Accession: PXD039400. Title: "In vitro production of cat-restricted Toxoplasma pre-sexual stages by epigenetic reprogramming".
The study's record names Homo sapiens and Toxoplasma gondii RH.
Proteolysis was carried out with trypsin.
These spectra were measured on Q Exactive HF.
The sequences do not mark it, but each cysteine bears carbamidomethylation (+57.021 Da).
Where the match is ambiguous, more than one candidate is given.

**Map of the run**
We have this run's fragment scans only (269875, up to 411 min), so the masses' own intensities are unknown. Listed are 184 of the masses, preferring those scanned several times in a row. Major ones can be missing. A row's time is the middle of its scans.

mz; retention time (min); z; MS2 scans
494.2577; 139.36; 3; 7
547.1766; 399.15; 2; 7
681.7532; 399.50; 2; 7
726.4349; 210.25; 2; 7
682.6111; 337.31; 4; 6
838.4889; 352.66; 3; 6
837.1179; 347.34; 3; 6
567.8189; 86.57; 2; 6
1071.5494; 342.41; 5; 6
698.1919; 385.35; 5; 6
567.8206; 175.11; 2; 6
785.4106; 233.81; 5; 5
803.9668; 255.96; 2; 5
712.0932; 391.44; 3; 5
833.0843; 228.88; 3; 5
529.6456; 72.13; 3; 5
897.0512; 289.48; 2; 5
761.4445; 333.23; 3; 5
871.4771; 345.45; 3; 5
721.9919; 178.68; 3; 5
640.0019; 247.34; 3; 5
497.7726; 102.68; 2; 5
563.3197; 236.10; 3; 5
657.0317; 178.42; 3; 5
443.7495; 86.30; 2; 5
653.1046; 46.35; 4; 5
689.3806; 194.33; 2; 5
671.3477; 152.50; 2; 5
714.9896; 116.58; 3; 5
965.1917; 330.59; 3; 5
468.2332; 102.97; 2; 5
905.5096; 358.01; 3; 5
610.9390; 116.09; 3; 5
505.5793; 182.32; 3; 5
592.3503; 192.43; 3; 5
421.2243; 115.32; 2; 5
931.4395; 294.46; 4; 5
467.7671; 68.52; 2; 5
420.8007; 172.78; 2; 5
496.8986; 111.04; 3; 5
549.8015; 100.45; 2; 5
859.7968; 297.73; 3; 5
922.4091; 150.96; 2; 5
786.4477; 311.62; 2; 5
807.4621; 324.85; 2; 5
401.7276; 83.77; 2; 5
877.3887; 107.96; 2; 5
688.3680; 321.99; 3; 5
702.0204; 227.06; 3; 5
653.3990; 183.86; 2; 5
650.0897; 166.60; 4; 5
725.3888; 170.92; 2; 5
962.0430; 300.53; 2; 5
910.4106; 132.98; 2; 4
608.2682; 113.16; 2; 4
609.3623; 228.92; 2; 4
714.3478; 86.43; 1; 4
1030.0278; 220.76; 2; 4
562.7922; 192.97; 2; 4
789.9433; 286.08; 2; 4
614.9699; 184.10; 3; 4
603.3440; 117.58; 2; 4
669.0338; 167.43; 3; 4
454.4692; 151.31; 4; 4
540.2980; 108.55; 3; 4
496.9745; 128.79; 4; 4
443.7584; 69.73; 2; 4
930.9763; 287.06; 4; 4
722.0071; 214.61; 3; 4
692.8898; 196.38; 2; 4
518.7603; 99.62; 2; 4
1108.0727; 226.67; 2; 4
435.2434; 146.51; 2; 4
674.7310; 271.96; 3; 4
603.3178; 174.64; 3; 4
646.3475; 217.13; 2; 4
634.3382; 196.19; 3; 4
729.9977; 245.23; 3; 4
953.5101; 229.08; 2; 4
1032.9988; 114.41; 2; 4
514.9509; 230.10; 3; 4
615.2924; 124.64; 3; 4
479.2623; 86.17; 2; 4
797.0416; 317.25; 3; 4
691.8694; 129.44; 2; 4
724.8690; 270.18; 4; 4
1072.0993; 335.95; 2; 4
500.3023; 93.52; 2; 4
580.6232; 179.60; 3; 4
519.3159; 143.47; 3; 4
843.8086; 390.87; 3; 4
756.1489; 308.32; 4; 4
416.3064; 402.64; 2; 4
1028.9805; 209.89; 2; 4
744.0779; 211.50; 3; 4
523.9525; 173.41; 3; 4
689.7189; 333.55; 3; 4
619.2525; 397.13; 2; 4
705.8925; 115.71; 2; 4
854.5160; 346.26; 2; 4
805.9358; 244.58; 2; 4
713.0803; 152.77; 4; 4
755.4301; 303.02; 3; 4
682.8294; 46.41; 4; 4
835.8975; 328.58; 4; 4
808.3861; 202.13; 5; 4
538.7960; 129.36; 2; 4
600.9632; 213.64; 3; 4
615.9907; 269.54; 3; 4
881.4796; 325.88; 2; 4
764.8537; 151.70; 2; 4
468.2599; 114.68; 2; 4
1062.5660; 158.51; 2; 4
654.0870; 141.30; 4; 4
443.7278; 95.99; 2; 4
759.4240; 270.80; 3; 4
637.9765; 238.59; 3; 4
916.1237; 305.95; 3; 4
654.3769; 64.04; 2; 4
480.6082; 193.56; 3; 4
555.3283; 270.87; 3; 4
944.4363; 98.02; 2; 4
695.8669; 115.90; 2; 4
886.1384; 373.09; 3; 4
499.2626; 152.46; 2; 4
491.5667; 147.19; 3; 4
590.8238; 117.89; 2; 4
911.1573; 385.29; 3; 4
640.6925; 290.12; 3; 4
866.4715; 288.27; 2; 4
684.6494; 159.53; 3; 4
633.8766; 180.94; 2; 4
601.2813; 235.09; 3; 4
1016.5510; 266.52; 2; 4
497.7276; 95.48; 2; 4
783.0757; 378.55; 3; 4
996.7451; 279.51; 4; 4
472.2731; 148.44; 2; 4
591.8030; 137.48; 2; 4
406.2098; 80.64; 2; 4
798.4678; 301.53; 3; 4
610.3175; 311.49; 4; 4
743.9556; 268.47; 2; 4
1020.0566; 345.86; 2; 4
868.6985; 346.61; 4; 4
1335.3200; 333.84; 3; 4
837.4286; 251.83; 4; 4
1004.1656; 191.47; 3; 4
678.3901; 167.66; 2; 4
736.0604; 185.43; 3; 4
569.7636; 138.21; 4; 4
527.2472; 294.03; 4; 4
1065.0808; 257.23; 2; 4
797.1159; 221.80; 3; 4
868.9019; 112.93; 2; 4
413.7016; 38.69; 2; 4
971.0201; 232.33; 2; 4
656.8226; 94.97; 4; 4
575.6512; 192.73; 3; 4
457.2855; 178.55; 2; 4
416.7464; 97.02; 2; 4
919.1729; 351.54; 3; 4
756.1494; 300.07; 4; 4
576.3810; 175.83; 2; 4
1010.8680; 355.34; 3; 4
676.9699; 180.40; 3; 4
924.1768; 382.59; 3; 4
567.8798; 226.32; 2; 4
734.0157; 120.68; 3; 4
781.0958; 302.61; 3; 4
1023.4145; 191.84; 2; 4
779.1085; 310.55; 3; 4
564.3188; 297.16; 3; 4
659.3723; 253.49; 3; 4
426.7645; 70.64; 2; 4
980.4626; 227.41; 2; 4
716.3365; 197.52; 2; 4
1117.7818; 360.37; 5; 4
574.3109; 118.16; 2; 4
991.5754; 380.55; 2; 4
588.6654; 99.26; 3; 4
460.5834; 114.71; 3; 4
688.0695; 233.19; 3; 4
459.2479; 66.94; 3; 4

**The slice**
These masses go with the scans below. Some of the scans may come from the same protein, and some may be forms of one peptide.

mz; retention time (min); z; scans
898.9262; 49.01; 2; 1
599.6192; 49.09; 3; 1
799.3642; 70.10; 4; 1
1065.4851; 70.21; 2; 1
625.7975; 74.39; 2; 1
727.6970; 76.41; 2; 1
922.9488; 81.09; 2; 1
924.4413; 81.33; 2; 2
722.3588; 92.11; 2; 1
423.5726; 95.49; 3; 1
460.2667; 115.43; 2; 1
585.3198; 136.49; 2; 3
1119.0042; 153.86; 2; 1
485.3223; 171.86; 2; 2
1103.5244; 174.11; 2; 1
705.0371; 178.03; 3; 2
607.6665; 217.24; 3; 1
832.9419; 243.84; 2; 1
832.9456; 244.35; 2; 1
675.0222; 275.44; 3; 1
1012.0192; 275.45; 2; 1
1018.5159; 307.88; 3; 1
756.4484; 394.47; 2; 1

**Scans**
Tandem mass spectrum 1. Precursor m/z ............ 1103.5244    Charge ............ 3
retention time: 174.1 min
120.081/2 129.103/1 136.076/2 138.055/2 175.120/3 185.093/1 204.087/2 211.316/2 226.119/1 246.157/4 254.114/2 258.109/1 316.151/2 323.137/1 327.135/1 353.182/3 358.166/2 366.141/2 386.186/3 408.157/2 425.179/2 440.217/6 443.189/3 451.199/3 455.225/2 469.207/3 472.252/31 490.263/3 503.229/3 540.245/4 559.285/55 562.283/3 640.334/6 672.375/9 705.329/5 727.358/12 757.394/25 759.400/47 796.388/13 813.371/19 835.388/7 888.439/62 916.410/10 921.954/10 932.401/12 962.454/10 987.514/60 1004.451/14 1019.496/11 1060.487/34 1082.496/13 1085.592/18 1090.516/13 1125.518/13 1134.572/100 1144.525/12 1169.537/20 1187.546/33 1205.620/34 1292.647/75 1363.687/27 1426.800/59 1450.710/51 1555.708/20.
Candidate: QASSSPPSASSLSPSSPSSGASASAFVESLSPEAR picked at isotope +1 [90%]
Ions assigned:
175.120  y1
246.157  y2
472.252  y4
559.285  y5
672.375  y6
759.400  y7
888.439  y8
987.514  y9
1134.572  y10
1205.620  y11
1292.647  y12
1363.687  y13
1450.710  y14
813.371  b9
1187.546  b13
1555.708  b17
358.166  y3-NH3
455.225  y4-NH3
443.189  b5-H2O
540.245  b6-H2O
1082.496  b12-H2O
1169.537  b13-H2O
185.093  int. SP
316.151  int. VES
353.182  int. PPSA
440.217  int. PPSAS
120.081  imm. F

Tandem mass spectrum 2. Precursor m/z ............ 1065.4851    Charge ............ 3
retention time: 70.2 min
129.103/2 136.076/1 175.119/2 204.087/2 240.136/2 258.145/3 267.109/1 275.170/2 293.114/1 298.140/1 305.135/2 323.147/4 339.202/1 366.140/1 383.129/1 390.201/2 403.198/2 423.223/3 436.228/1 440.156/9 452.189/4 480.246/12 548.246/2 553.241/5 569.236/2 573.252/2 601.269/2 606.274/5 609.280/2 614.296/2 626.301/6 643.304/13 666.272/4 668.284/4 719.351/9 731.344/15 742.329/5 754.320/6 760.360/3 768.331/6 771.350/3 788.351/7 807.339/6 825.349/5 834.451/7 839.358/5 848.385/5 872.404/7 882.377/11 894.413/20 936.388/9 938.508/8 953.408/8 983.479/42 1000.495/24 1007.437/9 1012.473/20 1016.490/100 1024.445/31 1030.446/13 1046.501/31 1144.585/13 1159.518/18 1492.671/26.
Candidate: NAHETNSAGAAFAGEYEAEEKPAELSEDQK picked at isotope +1 [99%]
Ions assigned:
275.170  y2
390.201  y3
606.274  y5
719.351  y6
1016.490  y9
1144.585  y10
323.147  b3
452.189  b4
553.241  b5
825.349  b8
882.377  b9
953.408  b10
1024.445  b11
129.103  y1-H2O
258.145  y2-NH3
305.135  b3-H2O
807.339  b8-H2O
936.388  b10-NH3
267.109  int. HE
293.114  int. EY
298.140  int. PAE
136.076  imm. Y

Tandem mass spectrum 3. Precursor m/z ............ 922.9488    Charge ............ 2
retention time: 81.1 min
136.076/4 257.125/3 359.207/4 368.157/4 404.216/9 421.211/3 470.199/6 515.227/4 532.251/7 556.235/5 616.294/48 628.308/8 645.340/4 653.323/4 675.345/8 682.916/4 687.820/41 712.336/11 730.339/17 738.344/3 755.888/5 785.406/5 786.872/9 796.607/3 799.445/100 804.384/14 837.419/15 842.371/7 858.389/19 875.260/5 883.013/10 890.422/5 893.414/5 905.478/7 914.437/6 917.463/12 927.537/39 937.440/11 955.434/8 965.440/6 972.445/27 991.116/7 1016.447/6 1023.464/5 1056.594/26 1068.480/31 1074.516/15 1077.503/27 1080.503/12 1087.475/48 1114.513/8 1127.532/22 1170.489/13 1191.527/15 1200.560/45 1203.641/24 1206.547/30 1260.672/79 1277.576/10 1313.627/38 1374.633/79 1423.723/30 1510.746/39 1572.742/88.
Candidate: ANAQFLLDNGANPDGEAK [99%]
Ions assigned:
404.216  y4
616.294  y6
730.339  y7
858.389  y9
972.445  y10
1087.475  y11
1200.560  y12
1313.627  y13
257.125  b3
532.251  b5
645.340  b6
712.336  y7-H2O
368.157  b4-NH3
515.227  b5-NH3
628.308  b6-NH3
914.437  precursor-NH3 2+
Likely co-fragmented peptide: GIYSYGFEKPSAIQQR, charge 2, m/z 922.47; its peaks: b4 421.211, y7 799.445, y8 927.537, y11 1260.672

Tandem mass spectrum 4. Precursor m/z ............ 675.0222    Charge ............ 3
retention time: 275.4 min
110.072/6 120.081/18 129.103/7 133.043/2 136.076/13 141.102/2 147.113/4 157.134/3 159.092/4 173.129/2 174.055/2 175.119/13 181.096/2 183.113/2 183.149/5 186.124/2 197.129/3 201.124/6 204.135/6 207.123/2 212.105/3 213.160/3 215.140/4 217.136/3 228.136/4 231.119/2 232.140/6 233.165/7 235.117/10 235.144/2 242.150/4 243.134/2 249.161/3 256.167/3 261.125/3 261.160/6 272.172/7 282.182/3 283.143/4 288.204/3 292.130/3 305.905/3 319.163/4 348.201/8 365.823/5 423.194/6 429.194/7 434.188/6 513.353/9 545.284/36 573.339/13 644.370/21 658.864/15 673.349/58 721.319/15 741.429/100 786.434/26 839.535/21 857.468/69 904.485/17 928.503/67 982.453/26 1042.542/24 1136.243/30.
Candidate: YQEALDVYLAALQICPR [90%]
Ions assigned:
175.119  y1
272.172  y2
545.284  y4
673.349  y5
786.434  y6
857.468  y7
928.503  y8
292.130  b2
982.453  b8
242.150  int. LQ
256.167  int. LAA
133.043  imm. C(cam)
136.076  imm. Y

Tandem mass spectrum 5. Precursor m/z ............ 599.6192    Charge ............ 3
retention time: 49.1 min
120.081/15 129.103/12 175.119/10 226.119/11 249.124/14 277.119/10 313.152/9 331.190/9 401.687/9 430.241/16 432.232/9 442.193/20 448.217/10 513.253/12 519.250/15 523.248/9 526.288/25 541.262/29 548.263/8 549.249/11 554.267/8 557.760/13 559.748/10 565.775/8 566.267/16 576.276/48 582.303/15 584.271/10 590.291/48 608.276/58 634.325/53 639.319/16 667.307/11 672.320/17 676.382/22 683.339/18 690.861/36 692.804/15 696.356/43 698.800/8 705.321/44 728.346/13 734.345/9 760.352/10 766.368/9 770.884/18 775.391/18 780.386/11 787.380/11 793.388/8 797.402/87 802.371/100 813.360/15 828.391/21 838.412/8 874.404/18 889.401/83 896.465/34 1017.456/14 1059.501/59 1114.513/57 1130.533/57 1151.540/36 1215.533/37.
Candidate: AAPDTQVPQSPDAASEGR [99%]
Ions assigned:
175.119  y1
448.217  y4
519.250  y5
590.291  y6
705.321  y7
802.371  y8
401.687  y8 2+
889.401  y9
1017.456  y10
1114.513  y11
557.760  y11 2+
584.271  b6
683.339  b7
780.386  b8
549.249  y11-NH3 2+
566.267  b6-H2O
313.152  int. PQS
442.193  int. PDTQ
541.262  int. PDTQV

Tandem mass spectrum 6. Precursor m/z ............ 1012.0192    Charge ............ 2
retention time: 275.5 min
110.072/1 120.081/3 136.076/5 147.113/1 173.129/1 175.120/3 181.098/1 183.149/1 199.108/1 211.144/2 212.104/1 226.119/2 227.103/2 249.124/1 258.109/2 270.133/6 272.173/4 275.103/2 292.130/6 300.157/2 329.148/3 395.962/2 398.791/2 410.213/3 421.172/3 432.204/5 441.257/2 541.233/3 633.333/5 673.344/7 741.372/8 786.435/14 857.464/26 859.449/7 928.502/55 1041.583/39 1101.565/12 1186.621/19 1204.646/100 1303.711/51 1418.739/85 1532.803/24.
Same neutral mass as scan 4, in a different charge state and at about the same time. Recurring here: scan 4's b2, y1, y2, y5, y6, y7 and y8.
Candidate: YQEALDVYLAALQICPR [99%]
Ions assigned:
175.120  y1
272.173  y2
432.204  y3
673.344  y5
786.435  y6
857.464  y7
928.502  y8
1041.583  y9
1204.646  y10
1303.711  y11
1418.739  y12
292.130  b2
421.172  b3
275.103  b2-NH3
258.109  int. QE
300.157  int. ALD
136.076  imm. Y

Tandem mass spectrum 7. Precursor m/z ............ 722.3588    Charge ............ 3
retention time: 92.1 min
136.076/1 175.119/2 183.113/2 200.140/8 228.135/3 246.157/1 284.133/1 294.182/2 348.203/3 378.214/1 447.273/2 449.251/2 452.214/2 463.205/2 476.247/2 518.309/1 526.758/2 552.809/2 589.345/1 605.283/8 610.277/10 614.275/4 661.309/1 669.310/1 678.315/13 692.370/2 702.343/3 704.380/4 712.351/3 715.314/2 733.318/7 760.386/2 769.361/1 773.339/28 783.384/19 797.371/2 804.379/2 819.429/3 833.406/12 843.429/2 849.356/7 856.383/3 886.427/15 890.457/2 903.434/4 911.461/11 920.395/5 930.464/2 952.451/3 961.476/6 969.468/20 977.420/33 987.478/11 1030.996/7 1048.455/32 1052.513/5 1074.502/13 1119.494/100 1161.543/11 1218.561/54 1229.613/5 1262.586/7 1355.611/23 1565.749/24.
Candidate: NLDGVTPLHVAAGAEDETEAR [99%]
Ions assigned:
175.119  y1
246.157  y2
476.247  y4
849.356  y7
920.395  y8
977.420  y9
1048.455  y10
1119.494  y11
1218.561  y12
1355.611  y13
678.315  y13 2+
1565.749  y15
783.384  y15 2+
969.468  y19 2+
228.135  b2
669.310  y13-H2O 2+
903.434  y18-NH3 2+
930.464  b9-NH3
200.140  a2
348.203  int. PLH
447.273  int. PLHV
449.251  int. TPLH
518.309  int. PLHVA
589.345  int. PLHVAA
Likely co-fragmented peptide: LTM(ox)NEQVATSSTLYFQCR, charge 3, m/z 722.34; its peaks: y4 610.277, b6 733.318, y5 773.339, y6 886.427, y7 987.478, y8 1074.502, y9 1161.543, y10 1262.586

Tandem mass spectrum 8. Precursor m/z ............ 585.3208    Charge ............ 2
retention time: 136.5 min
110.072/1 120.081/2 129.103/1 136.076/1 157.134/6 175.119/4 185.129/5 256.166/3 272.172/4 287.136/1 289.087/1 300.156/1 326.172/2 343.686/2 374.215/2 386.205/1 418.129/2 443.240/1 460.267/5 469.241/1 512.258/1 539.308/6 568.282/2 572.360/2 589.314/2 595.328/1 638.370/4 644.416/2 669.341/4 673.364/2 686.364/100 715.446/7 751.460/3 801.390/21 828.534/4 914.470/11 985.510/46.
Candidate: AIALDPEWVR [99%]
Ions assigned:
175.119  y1
460.267  y3
589.314  y4
686.364  y5
343.686  y5 2+
801.390  y6
914.470  y7
985.510  y8
185.129  b2
256.166  b3
443.240  y3-NH3
669.341  y5-NH3
157.134  a2
300.156  int. ALD
326.172  int. LDP

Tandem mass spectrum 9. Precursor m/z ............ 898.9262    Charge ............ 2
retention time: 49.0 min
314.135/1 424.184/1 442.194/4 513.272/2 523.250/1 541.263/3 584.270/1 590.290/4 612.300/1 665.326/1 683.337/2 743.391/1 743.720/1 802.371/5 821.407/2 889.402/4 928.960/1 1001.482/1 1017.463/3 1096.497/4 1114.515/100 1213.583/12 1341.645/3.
The same neutral mass as scan 5, in a different charge state and at about the same time. Shared peaks include scan 5's b6, b7, y6, y8, y9, y10 and y11.
Candidate: AAPDTQVPQSPDAASEGR [90%]
Ions assigned:
590.290  y6
802.371  y8
889.402  y9
1017.463  y10
1114.515  y11
1213.583  y12
1341.645  y13
584.270  b6
683.337  b7
1096.497  y11-H2O
665.326  b7-H2O
314.135  int. PDT
442.194  int. PDTQ
541.263  int. PDTQV

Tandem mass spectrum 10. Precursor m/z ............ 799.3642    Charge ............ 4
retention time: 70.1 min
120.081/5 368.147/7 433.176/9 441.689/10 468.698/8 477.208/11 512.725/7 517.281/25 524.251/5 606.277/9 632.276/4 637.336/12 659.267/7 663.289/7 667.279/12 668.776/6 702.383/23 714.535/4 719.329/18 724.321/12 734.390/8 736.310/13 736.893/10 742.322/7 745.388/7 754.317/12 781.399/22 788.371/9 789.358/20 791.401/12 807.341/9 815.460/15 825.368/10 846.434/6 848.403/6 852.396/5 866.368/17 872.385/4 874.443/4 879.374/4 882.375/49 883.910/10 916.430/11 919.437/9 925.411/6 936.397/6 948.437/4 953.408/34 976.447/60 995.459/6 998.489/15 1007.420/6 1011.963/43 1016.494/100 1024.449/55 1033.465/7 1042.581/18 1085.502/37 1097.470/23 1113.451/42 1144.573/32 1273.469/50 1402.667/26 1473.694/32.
Candidate: NAHETNSAGAAFAGEYEAEEKPAELSEDQK picked at isotope +1 [90%]
Ions assigned:
606.277  y5
848.403  y7
919.437  y8
1016.494  y9
1144.573  y10
1402.667  y12
1473.694  y13
976.447  y17 2+
1011.963  y18 2+
1085.502  y19 2+
667.279  b6
754.317  b7
882.375  b9
441.689  b9 2+
953.408  b10
477.208  b10 2+
1024.449  b11
512.725  b11 2+
998.489  y9-H2O
736.310  b7-H2O
807.341  b8-H2O
433.176  b9-NH3 2+
936.397  b10-NH3
468.698  b10-NH3 2+
1007.420  b11-NH3
925.411  a10
120.081  imm. F

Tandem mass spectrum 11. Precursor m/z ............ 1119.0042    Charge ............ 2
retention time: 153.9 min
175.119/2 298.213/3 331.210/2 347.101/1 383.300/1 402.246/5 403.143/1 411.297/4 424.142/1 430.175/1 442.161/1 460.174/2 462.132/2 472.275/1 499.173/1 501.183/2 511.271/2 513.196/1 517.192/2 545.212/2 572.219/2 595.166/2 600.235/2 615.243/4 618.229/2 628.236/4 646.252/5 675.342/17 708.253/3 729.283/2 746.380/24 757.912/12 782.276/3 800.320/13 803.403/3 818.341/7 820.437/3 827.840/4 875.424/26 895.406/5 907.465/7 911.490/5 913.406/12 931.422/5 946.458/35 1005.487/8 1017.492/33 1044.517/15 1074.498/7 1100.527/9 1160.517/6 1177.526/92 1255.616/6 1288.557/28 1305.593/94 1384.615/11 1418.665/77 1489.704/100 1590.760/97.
Candidate: TDGEGWTALQCAAEAGSEAGVR picked at isotope +1 [99%]
Ions assigned:
175.119  y1
331.210  y3
402.246  y4
675.342  y7
746.380  y8
875.424  y9
946.458  y10
1017.492  y11
1177.526  y12
1305.593  y13
1418.665  y14
1489.704  y15
1590.760  y16
403.143  b4
460.174  b5
646.252  b6
818.341  b8
931.422  b9
1160.517  y12-NH3
1288.557  y13-NH3
442.161  b5-H2O
628.236  b6-H2O
729.283  b7-H2O
800.320  b8-H2O
913.406  b9-H2O
430.175  int. GEGW

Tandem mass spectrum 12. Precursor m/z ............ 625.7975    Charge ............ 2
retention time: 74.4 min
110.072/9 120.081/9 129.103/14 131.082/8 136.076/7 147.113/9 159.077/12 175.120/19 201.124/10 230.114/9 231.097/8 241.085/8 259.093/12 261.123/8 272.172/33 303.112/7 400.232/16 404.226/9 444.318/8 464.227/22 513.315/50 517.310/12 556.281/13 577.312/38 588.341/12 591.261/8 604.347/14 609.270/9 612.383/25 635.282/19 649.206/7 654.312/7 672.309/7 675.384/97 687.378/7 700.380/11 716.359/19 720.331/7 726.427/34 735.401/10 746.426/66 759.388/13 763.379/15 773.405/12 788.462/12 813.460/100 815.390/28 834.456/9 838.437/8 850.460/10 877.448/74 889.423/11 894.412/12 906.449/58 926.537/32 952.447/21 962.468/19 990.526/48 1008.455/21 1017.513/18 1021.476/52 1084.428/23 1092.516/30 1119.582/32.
Candidate: SAADCAACALLK [99%]
Ions assigned:
147.113  y1
444.318  y4
604.347  y5
675.384  y6
746.426  y7
906.449  y8
1021.476  y9
1092.516  y10
159.077  b2
230.114  b3
129.103  y1-H2O
889.423  y8-NH3
131.082  a2
303.112  int. CAA

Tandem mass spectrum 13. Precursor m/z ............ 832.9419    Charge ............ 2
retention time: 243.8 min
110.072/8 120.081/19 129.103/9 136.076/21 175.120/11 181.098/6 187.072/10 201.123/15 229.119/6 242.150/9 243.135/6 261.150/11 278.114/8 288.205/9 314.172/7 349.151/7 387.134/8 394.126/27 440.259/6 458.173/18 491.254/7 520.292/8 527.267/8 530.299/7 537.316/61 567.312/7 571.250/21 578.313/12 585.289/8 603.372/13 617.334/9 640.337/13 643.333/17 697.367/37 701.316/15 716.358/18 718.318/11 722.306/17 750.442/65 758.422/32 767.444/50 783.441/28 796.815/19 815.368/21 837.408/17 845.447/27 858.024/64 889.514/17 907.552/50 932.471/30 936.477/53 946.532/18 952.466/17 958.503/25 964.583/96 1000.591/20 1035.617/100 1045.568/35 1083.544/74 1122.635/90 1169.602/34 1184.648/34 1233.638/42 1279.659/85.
Candidate: EVGEQSATIFTELLK [90%]
Ions assigned:
603.372  y5
750.442  y6
964.583  y8
1035.617  y9
1122.635  y10
229.119  b2
701.316  b7
129.103  y1-H2O
617.334  y11-NH3 2+
201.123  a2
491.254  int. IFTE
120.081  imm. F

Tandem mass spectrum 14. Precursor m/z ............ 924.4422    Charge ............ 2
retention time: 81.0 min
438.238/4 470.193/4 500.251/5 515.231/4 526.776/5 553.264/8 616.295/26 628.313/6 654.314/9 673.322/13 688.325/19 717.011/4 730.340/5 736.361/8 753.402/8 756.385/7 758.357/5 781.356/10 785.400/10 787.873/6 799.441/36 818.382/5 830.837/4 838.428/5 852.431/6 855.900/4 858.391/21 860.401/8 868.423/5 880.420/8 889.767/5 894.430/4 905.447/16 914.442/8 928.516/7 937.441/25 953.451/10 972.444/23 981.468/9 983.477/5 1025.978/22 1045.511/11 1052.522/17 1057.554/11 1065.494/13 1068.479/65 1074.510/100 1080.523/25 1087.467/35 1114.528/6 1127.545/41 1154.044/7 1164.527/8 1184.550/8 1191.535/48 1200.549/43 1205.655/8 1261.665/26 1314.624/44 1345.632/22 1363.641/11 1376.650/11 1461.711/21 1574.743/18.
Candidate: AN(deam)AQFLLDNGANPDGEAK picked at isotope +2 [55%]; or ANAQ(deam)FLLDNGANPDGEAK picked at isotope +2 [35%]
Ions assigned (top candidate):
616.295  y6
730.340  y7
858.391  y9
972.444  y10
1087.467  y11
1200.549  y12
1045.511  b10
515.231  b5-H2O
628.313  b6-H2O
914.442  precursor-H2O 2+

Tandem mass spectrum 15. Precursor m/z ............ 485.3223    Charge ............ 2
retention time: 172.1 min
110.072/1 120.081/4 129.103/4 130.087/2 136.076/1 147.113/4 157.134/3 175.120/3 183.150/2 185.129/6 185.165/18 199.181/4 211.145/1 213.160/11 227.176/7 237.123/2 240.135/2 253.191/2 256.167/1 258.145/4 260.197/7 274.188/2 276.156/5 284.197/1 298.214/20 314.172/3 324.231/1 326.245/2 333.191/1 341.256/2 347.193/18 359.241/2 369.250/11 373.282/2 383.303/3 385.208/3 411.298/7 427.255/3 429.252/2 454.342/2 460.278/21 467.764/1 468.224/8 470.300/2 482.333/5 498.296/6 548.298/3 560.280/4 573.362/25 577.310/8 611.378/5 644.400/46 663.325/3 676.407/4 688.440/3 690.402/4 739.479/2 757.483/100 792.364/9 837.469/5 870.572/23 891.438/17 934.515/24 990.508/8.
Candidate: VLLALLAEK [99%]
Ions assigned:
147.113  y1
276.156  y2
347.193  y3
460.278  y4
573.362  y5
644.400  y6
757.483  y7
870.572  y8
213.160  b2
326.245  b3
129.103  y1-H2O
130.087  y1-NH3
258.145  y2-H2O
739.479  y7-H2O
185.165  a2
157.134  int. LA-CO
185.129  int. LA
199.181  int. LL-CO
227.176  int. LL
298.214  int. LLA
314.172  int. LAE
369.250  int. ALLA
411.298  int. LLAL
427.255  int. LLAE

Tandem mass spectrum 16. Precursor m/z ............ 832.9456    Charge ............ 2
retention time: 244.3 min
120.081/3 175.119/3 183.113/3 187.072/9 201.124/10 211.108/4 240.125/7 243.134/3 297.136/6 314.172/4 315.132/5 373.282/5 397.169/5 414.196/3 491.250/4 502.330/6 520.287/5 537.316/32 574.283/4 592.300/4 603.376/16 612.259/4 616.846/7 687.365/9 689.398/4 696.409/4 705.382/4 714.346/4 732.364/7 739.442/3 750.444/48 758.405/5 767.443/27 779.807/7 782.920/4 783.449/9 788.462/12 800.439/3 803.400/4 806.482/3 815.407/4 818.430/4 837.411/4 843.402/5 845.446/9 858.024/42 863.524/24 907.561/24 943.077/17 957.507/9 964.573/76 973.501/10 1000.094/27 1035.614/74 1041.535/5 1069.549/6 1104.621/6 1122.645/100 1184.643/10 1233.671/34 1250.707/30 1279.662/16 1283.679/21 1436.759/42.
The same precursor as scan 13. The peaks in common include that scan's y5, y6, y8, y9 and y10.
Candidate: EVGEQSATIFTELLK [99%]
Ions assigned:
373.282  y3
502.330  y4
603.376  y5
750.444  y6
863.524  y7
964.573  y8
1035.614  y9
1122.645  y10
1250.707  y11
1436.759  y13
1104.621  y10-H2O
1233.671  y11-NH3
616.846  y11-H2O 2+
211.108  b2-H2O
397.169  b4-H2O
612.259  b6-H2O
201.124  a2
187.072  int. GE
243.134  int. EL
315.132  int. GEQ
491.250  int. IFTE
120.081  imm. F

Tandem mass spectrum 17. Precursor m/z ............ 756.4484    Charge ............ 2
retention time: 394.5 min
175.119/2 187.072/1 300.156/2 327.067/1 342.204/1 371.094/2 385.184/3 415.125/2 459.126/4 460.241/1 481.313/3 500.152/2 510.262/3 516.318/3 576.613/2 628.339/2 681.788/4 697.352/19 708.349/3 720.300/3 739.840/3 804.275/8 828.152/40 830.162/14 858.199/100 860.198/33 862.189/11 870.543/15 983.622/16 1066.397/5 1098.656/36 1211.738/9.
Candidate: EGLLDLLQLLLDR picked at isotope +1 [99%]
Ions assigned:
175.119  y1
516.318  y4
870.543  y7
983.622  y8
1098.656  y9
1211.738  y10
187.072  b2
300.156  b3
510.262  b5-H2O
342.204  int. LLD

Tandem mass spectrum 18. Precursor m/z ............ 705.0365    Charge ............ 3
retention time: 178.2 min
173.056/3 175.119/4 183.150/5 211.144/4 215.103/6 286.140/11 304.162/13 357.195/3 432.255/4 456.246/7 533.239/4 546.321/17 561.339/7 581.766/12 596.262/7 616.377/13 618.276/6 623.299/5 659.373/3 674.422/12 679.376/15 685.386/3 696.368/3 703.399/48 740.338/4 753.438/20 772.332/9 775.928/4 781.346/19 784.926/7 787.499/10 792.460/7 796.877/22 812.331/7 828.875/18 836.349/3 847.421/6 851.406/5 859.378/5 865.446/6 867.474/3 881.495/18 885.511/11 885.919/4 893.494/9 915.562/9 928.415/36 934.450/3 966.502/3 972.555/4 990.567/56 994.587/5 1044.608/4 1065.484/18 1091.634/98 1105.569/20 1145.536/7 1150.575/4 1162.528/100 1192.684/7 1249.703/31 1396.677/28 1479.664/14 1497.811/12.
Candidate: VDAVCATFGTPLQHAILSGR [99%]
Ions assigned:
175.119  y1
432.255  y4
616.377  y6
753.438  y7
881.495  y8
994.587  y9
1091.634  y10
546.321  y10 2+
1192.684  y11
1249.703  y12
1497.811  y14
784.926  y15 2+
215.103  b2
286.140  b3
775.928  y15-H2O 2+

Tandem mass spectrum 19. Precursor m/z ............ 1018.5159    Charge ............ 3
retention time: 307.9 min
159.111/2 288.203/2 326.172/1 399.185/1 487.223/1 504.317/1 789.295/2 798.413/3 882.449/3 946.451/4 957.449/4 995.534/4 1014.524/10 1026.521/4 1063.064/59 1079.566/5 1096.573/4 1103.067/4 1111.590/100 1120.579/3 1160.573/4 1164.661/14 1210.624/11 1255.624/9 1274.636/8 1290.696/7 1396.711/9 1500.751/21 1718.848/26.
Candidate: GDSVQCALPPPLVFASSAGHAETVEMLLR picked at isotope +1 [90%]
Ions assigned:
288.203  y2
1255.624  y11
1500.751  y14
1718.848  y16
1014.524  y19 2+
1063.064  y20 2+
1111.590  y21 2+
487.223  b5
1396.711  y13-NH3
1103.067  y21-NH3 2+
1274.636  y24-H2O 2+
504.317  int. PPPLV

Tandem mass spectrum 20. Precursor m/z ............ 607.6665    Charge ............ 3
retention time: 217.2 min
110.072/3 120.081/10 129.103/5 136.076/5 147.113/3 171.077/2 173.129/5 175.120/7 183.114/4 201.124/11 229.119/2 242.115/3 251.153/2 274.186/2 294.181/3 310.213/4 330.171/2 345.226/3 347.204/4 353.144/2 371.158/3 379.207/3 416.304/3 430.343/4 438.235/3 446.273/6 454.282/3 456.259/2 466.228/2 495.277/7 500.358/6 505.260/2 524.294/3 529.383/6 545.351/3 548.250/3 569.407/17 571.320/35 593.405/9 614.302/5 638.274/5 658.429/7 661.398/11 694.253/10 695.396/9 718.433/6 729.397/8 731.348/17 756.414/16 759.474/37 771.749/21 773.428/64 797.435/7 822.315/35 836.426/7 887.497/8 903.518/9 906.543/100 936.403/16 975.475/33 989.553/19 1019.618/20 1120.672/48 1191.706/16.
Against scan 16, the neutral mass is about 156.10 Da heavier. Shifted by that mass: scan 16's y3 to 529.383 (y4 here), y4 to 658.429 (y5 here), y5 to 759.474 (y6 here), y6 to 906.543 (y7 here), y7 to 1019.618 (y8 here).
Candidate: EVGEQSATIFTELLKR [99%]
Ions assigned:
175.120  y1
416.304  y3
529.383  y4
658.429  y5
759.474  y6
906.543  y7
1019.618  y8
1120.672  y9
1191.706  y10
229.119  b2
695.396  y12-NH3 2+
201.124  a2
120.081  imm. F

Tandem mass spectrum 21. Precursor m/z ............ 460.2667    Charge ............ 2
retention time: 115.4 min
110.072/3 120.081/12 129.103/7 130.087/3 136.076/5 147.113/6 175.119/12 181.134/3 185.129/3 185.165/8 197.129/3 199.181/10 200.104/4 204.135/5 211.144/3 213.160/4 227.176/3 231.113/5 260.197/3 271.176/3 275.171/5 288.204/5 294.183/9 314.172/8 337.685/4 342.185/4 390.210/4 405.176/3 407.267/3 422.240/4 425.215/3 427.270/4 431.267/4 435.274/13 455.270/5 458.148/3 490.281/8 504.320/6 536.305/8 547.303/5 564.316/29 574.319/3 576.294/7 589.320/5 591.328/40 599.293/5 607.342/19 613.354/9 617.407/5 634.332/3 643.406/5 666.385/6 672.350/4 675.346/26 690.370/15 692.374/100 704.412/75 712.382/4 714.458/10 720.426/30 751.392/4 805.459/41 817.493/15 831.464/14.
Candidate: AQLAELFK [99%]
Ions assigned:
147.113  y1
294.183  y2
407.267  y3
536.305  y4
607.342  y5
720.426  y6
200.104  b2
129.103  y1-H2O
130.087  y1-NH3
831.464  y7-NH3
120.081  imm. F
Likely co-fragmented peptide: VLLTMIAR, charge 2, m/z 458.79; its peaks: y1 175.119, b2 213.160, y4 490.281, y5 591.328, y6 704.412, y7 817.493

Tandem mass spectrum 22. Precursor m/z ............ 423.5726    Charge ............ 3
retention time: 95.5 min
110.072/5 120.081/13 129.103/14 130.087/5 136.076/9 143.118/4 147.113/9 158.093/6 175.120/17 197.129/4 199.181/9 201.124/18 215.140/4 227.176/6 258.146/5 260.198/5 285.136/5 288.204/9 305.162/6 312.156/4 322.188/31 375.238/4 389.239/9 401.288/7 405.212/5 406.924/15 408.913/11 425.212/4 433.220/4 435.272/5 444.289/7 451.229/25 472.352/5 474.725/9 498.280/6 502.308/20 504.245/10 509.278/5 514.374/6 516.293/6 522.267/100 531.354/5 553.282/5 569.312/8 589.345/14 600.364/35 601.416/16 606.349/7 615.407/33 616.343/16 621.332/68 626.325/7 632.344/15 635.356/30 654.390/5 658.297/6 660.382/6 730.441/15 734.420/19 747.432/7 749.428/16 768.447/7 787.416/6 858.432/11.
Candidate: KVFASTLAEFR [99%]
Ions assigned:
175.120  y1
322.188  y2
451.229  y3
522.267  y4
635.356  y5
375.238  b3
747.432  b7
158.093  y1-NH3
305.162  y2-NH3
433.220  y3-H2O
616.343  b6-H2O
405.212  int. VFAS
120.081  imm. F

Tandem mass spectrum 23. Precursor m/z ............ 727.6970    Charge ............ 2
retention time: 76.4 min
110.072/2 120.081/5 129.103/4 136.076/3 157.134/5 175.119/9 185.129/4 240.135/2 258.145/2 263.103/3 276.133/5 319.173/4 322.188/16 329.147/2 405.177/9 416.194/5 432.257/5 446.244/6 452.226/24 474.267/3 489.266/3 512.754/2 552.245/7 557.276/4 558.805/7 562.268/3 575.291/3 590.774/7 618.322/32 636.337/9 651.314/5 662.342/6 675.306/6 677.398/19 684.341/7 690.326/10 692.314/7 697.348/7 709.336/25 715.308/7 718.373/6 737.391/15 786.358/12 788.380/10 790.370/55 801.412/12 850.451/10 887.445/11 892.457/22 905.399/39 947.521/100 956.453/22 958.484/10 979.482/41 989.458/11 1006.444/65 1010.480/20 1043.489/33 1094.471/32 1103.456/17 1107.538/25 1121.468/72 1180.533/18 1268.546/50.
Candidate: no reliable match

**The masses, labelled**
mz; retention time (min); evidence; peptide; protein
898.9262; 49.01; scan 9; AAPDTQVPQSPDAASEGR; Ankyrin repeat containing protein / TPR domain-containing protein (B9Q0K8)
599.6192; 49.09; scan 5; AAPDTQVPQSPDAASEGR; Ankyrin repeat containing protein / TPR domain-containing protein (B9Q0K8)
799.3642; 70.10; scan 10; NAHETNSAGAAFAGEYEAEEKPAELSEDQK picked at isotope +1; Ankyrin repeat containing protein / TPR domain-containing protein (B9Q0K8)
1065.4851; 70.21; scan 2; NAHETNSAGAAFAGEYEAEEKPAELSEDQK picked at isotope +1; Ankyrin repeat containing protein / TPR domain-containing protein (B9Q0K8)
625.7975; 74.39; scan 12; SAADCAACALLK; HEAT repeat-containing protein (B6KR25)
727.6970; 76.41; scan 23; unlabelled; -
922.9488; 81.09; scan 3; ANAQFLLDNGANPDGEAK; Ankyrin repeat containing protein / TPR domain-containing protein (B9Q0K8)
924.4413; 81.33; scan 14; AN(deam)AQFLLDNGANPDGEAK picked at isotope +2 (uncertain); Ankyrin repeat containing protein / TPR domain-containing protein (B9Q0K8)
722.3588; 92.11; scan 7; NLDGVTPLHVAAGAEDETEAR; Ankyrin repeat containing protein / TPR domain-containing protein (B9Q0K8)
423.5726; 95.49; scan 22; KVFASTLAEFR; Ankyrin repeat containing protein / TPR domain-containing protein (B9Q0K8)
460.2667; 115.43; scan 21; AQLAELFK; Ankyrin repeat containing protein / TPR domain-containing protein (B9Q0K8)
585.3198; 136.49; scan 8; AIALDPEWVR; Ankyrin repeat containing protein / TPR domain-containing protein (B9Q0K8)
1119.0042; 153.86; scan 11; TDGEGWTALQCAAEAGSEAGVR picked at isotope +1; Ankyrin repeat containing protein / TPR domain-containing protein (B9Q0K8)
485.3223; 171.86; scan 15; VLLALLAEK; HEAT repeat-containing protein (B6KR25)
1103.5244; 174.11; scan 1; QASSSPPSASSLSPSSPSSGASASAFVESLSPEAR picked at isotope +1; Ankyrin repeat containing protein / TPR domain-containing protein (B9Q0K8)
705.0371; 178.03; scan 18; VDAVCATFGTPLQHAILSGR; Ankyrin repeat containing protein / TPR domain-containing protein (B9Q0K8)
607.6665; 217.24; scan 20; EVGEQSATIFTELLKR; HEAT repeat-containing protein (B6KR25)
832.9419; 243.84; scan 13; EVGEQSATIFTELLK; HEAT repeat-containing protein (B6KR25)
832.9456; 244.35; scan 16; EVGEQSATIFTELLK; HEAT repeat-containing protein (B6KR25)
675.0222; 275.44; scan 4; YQEALDVYLAALQICPR; Ankyrin repeat containing protein / TPR domain-containing protein (B9Q0K8)
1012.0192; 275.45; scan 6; YQEALDVYLAALQICPR; Ankyrin repeat containing protein / TPR domain-containing protein (B9Q0K8)
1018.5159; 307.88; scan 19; GDSVQCALPPPLVFASSAGHAETVEMLLR picked at isotope +1; Ankyrin repeat containing protein / TPR domain-containing protein (B9Q0K8)
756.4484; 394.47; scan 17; EGLLDLLQLLLDR picked at isotope +1; Ankyrin repeat containing protein / TPR domain-containing protein (B9Q0K8)

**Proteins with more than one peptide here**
- Scans 1, 2, 3, 4, 5, 6, 7, 8, 9, 10, 11, 14, 17, 18, 19, 21 and 22: 13 peptides of Ankyrin repeat containing protein / TPR domain-containing protein (BN1205_038240, B9Q0K8, Toxoplasma gondii). These scans cover residues 30-37, 67-112, 172-184, 192-212, 225-244, 246-292, 300-321, 370-387, 393-422, 444-460 and 496-505 of its 560 residues.
- Scans 12, 13, 15, 16 and 20: 4 peptides of HEAT repeat-containing protein (BN1205_106360, B6KR25, Toxoplasma gondii). These scans cover residues 1059-1070, 1078-1093 and 1134-1142 of its 1173 residues.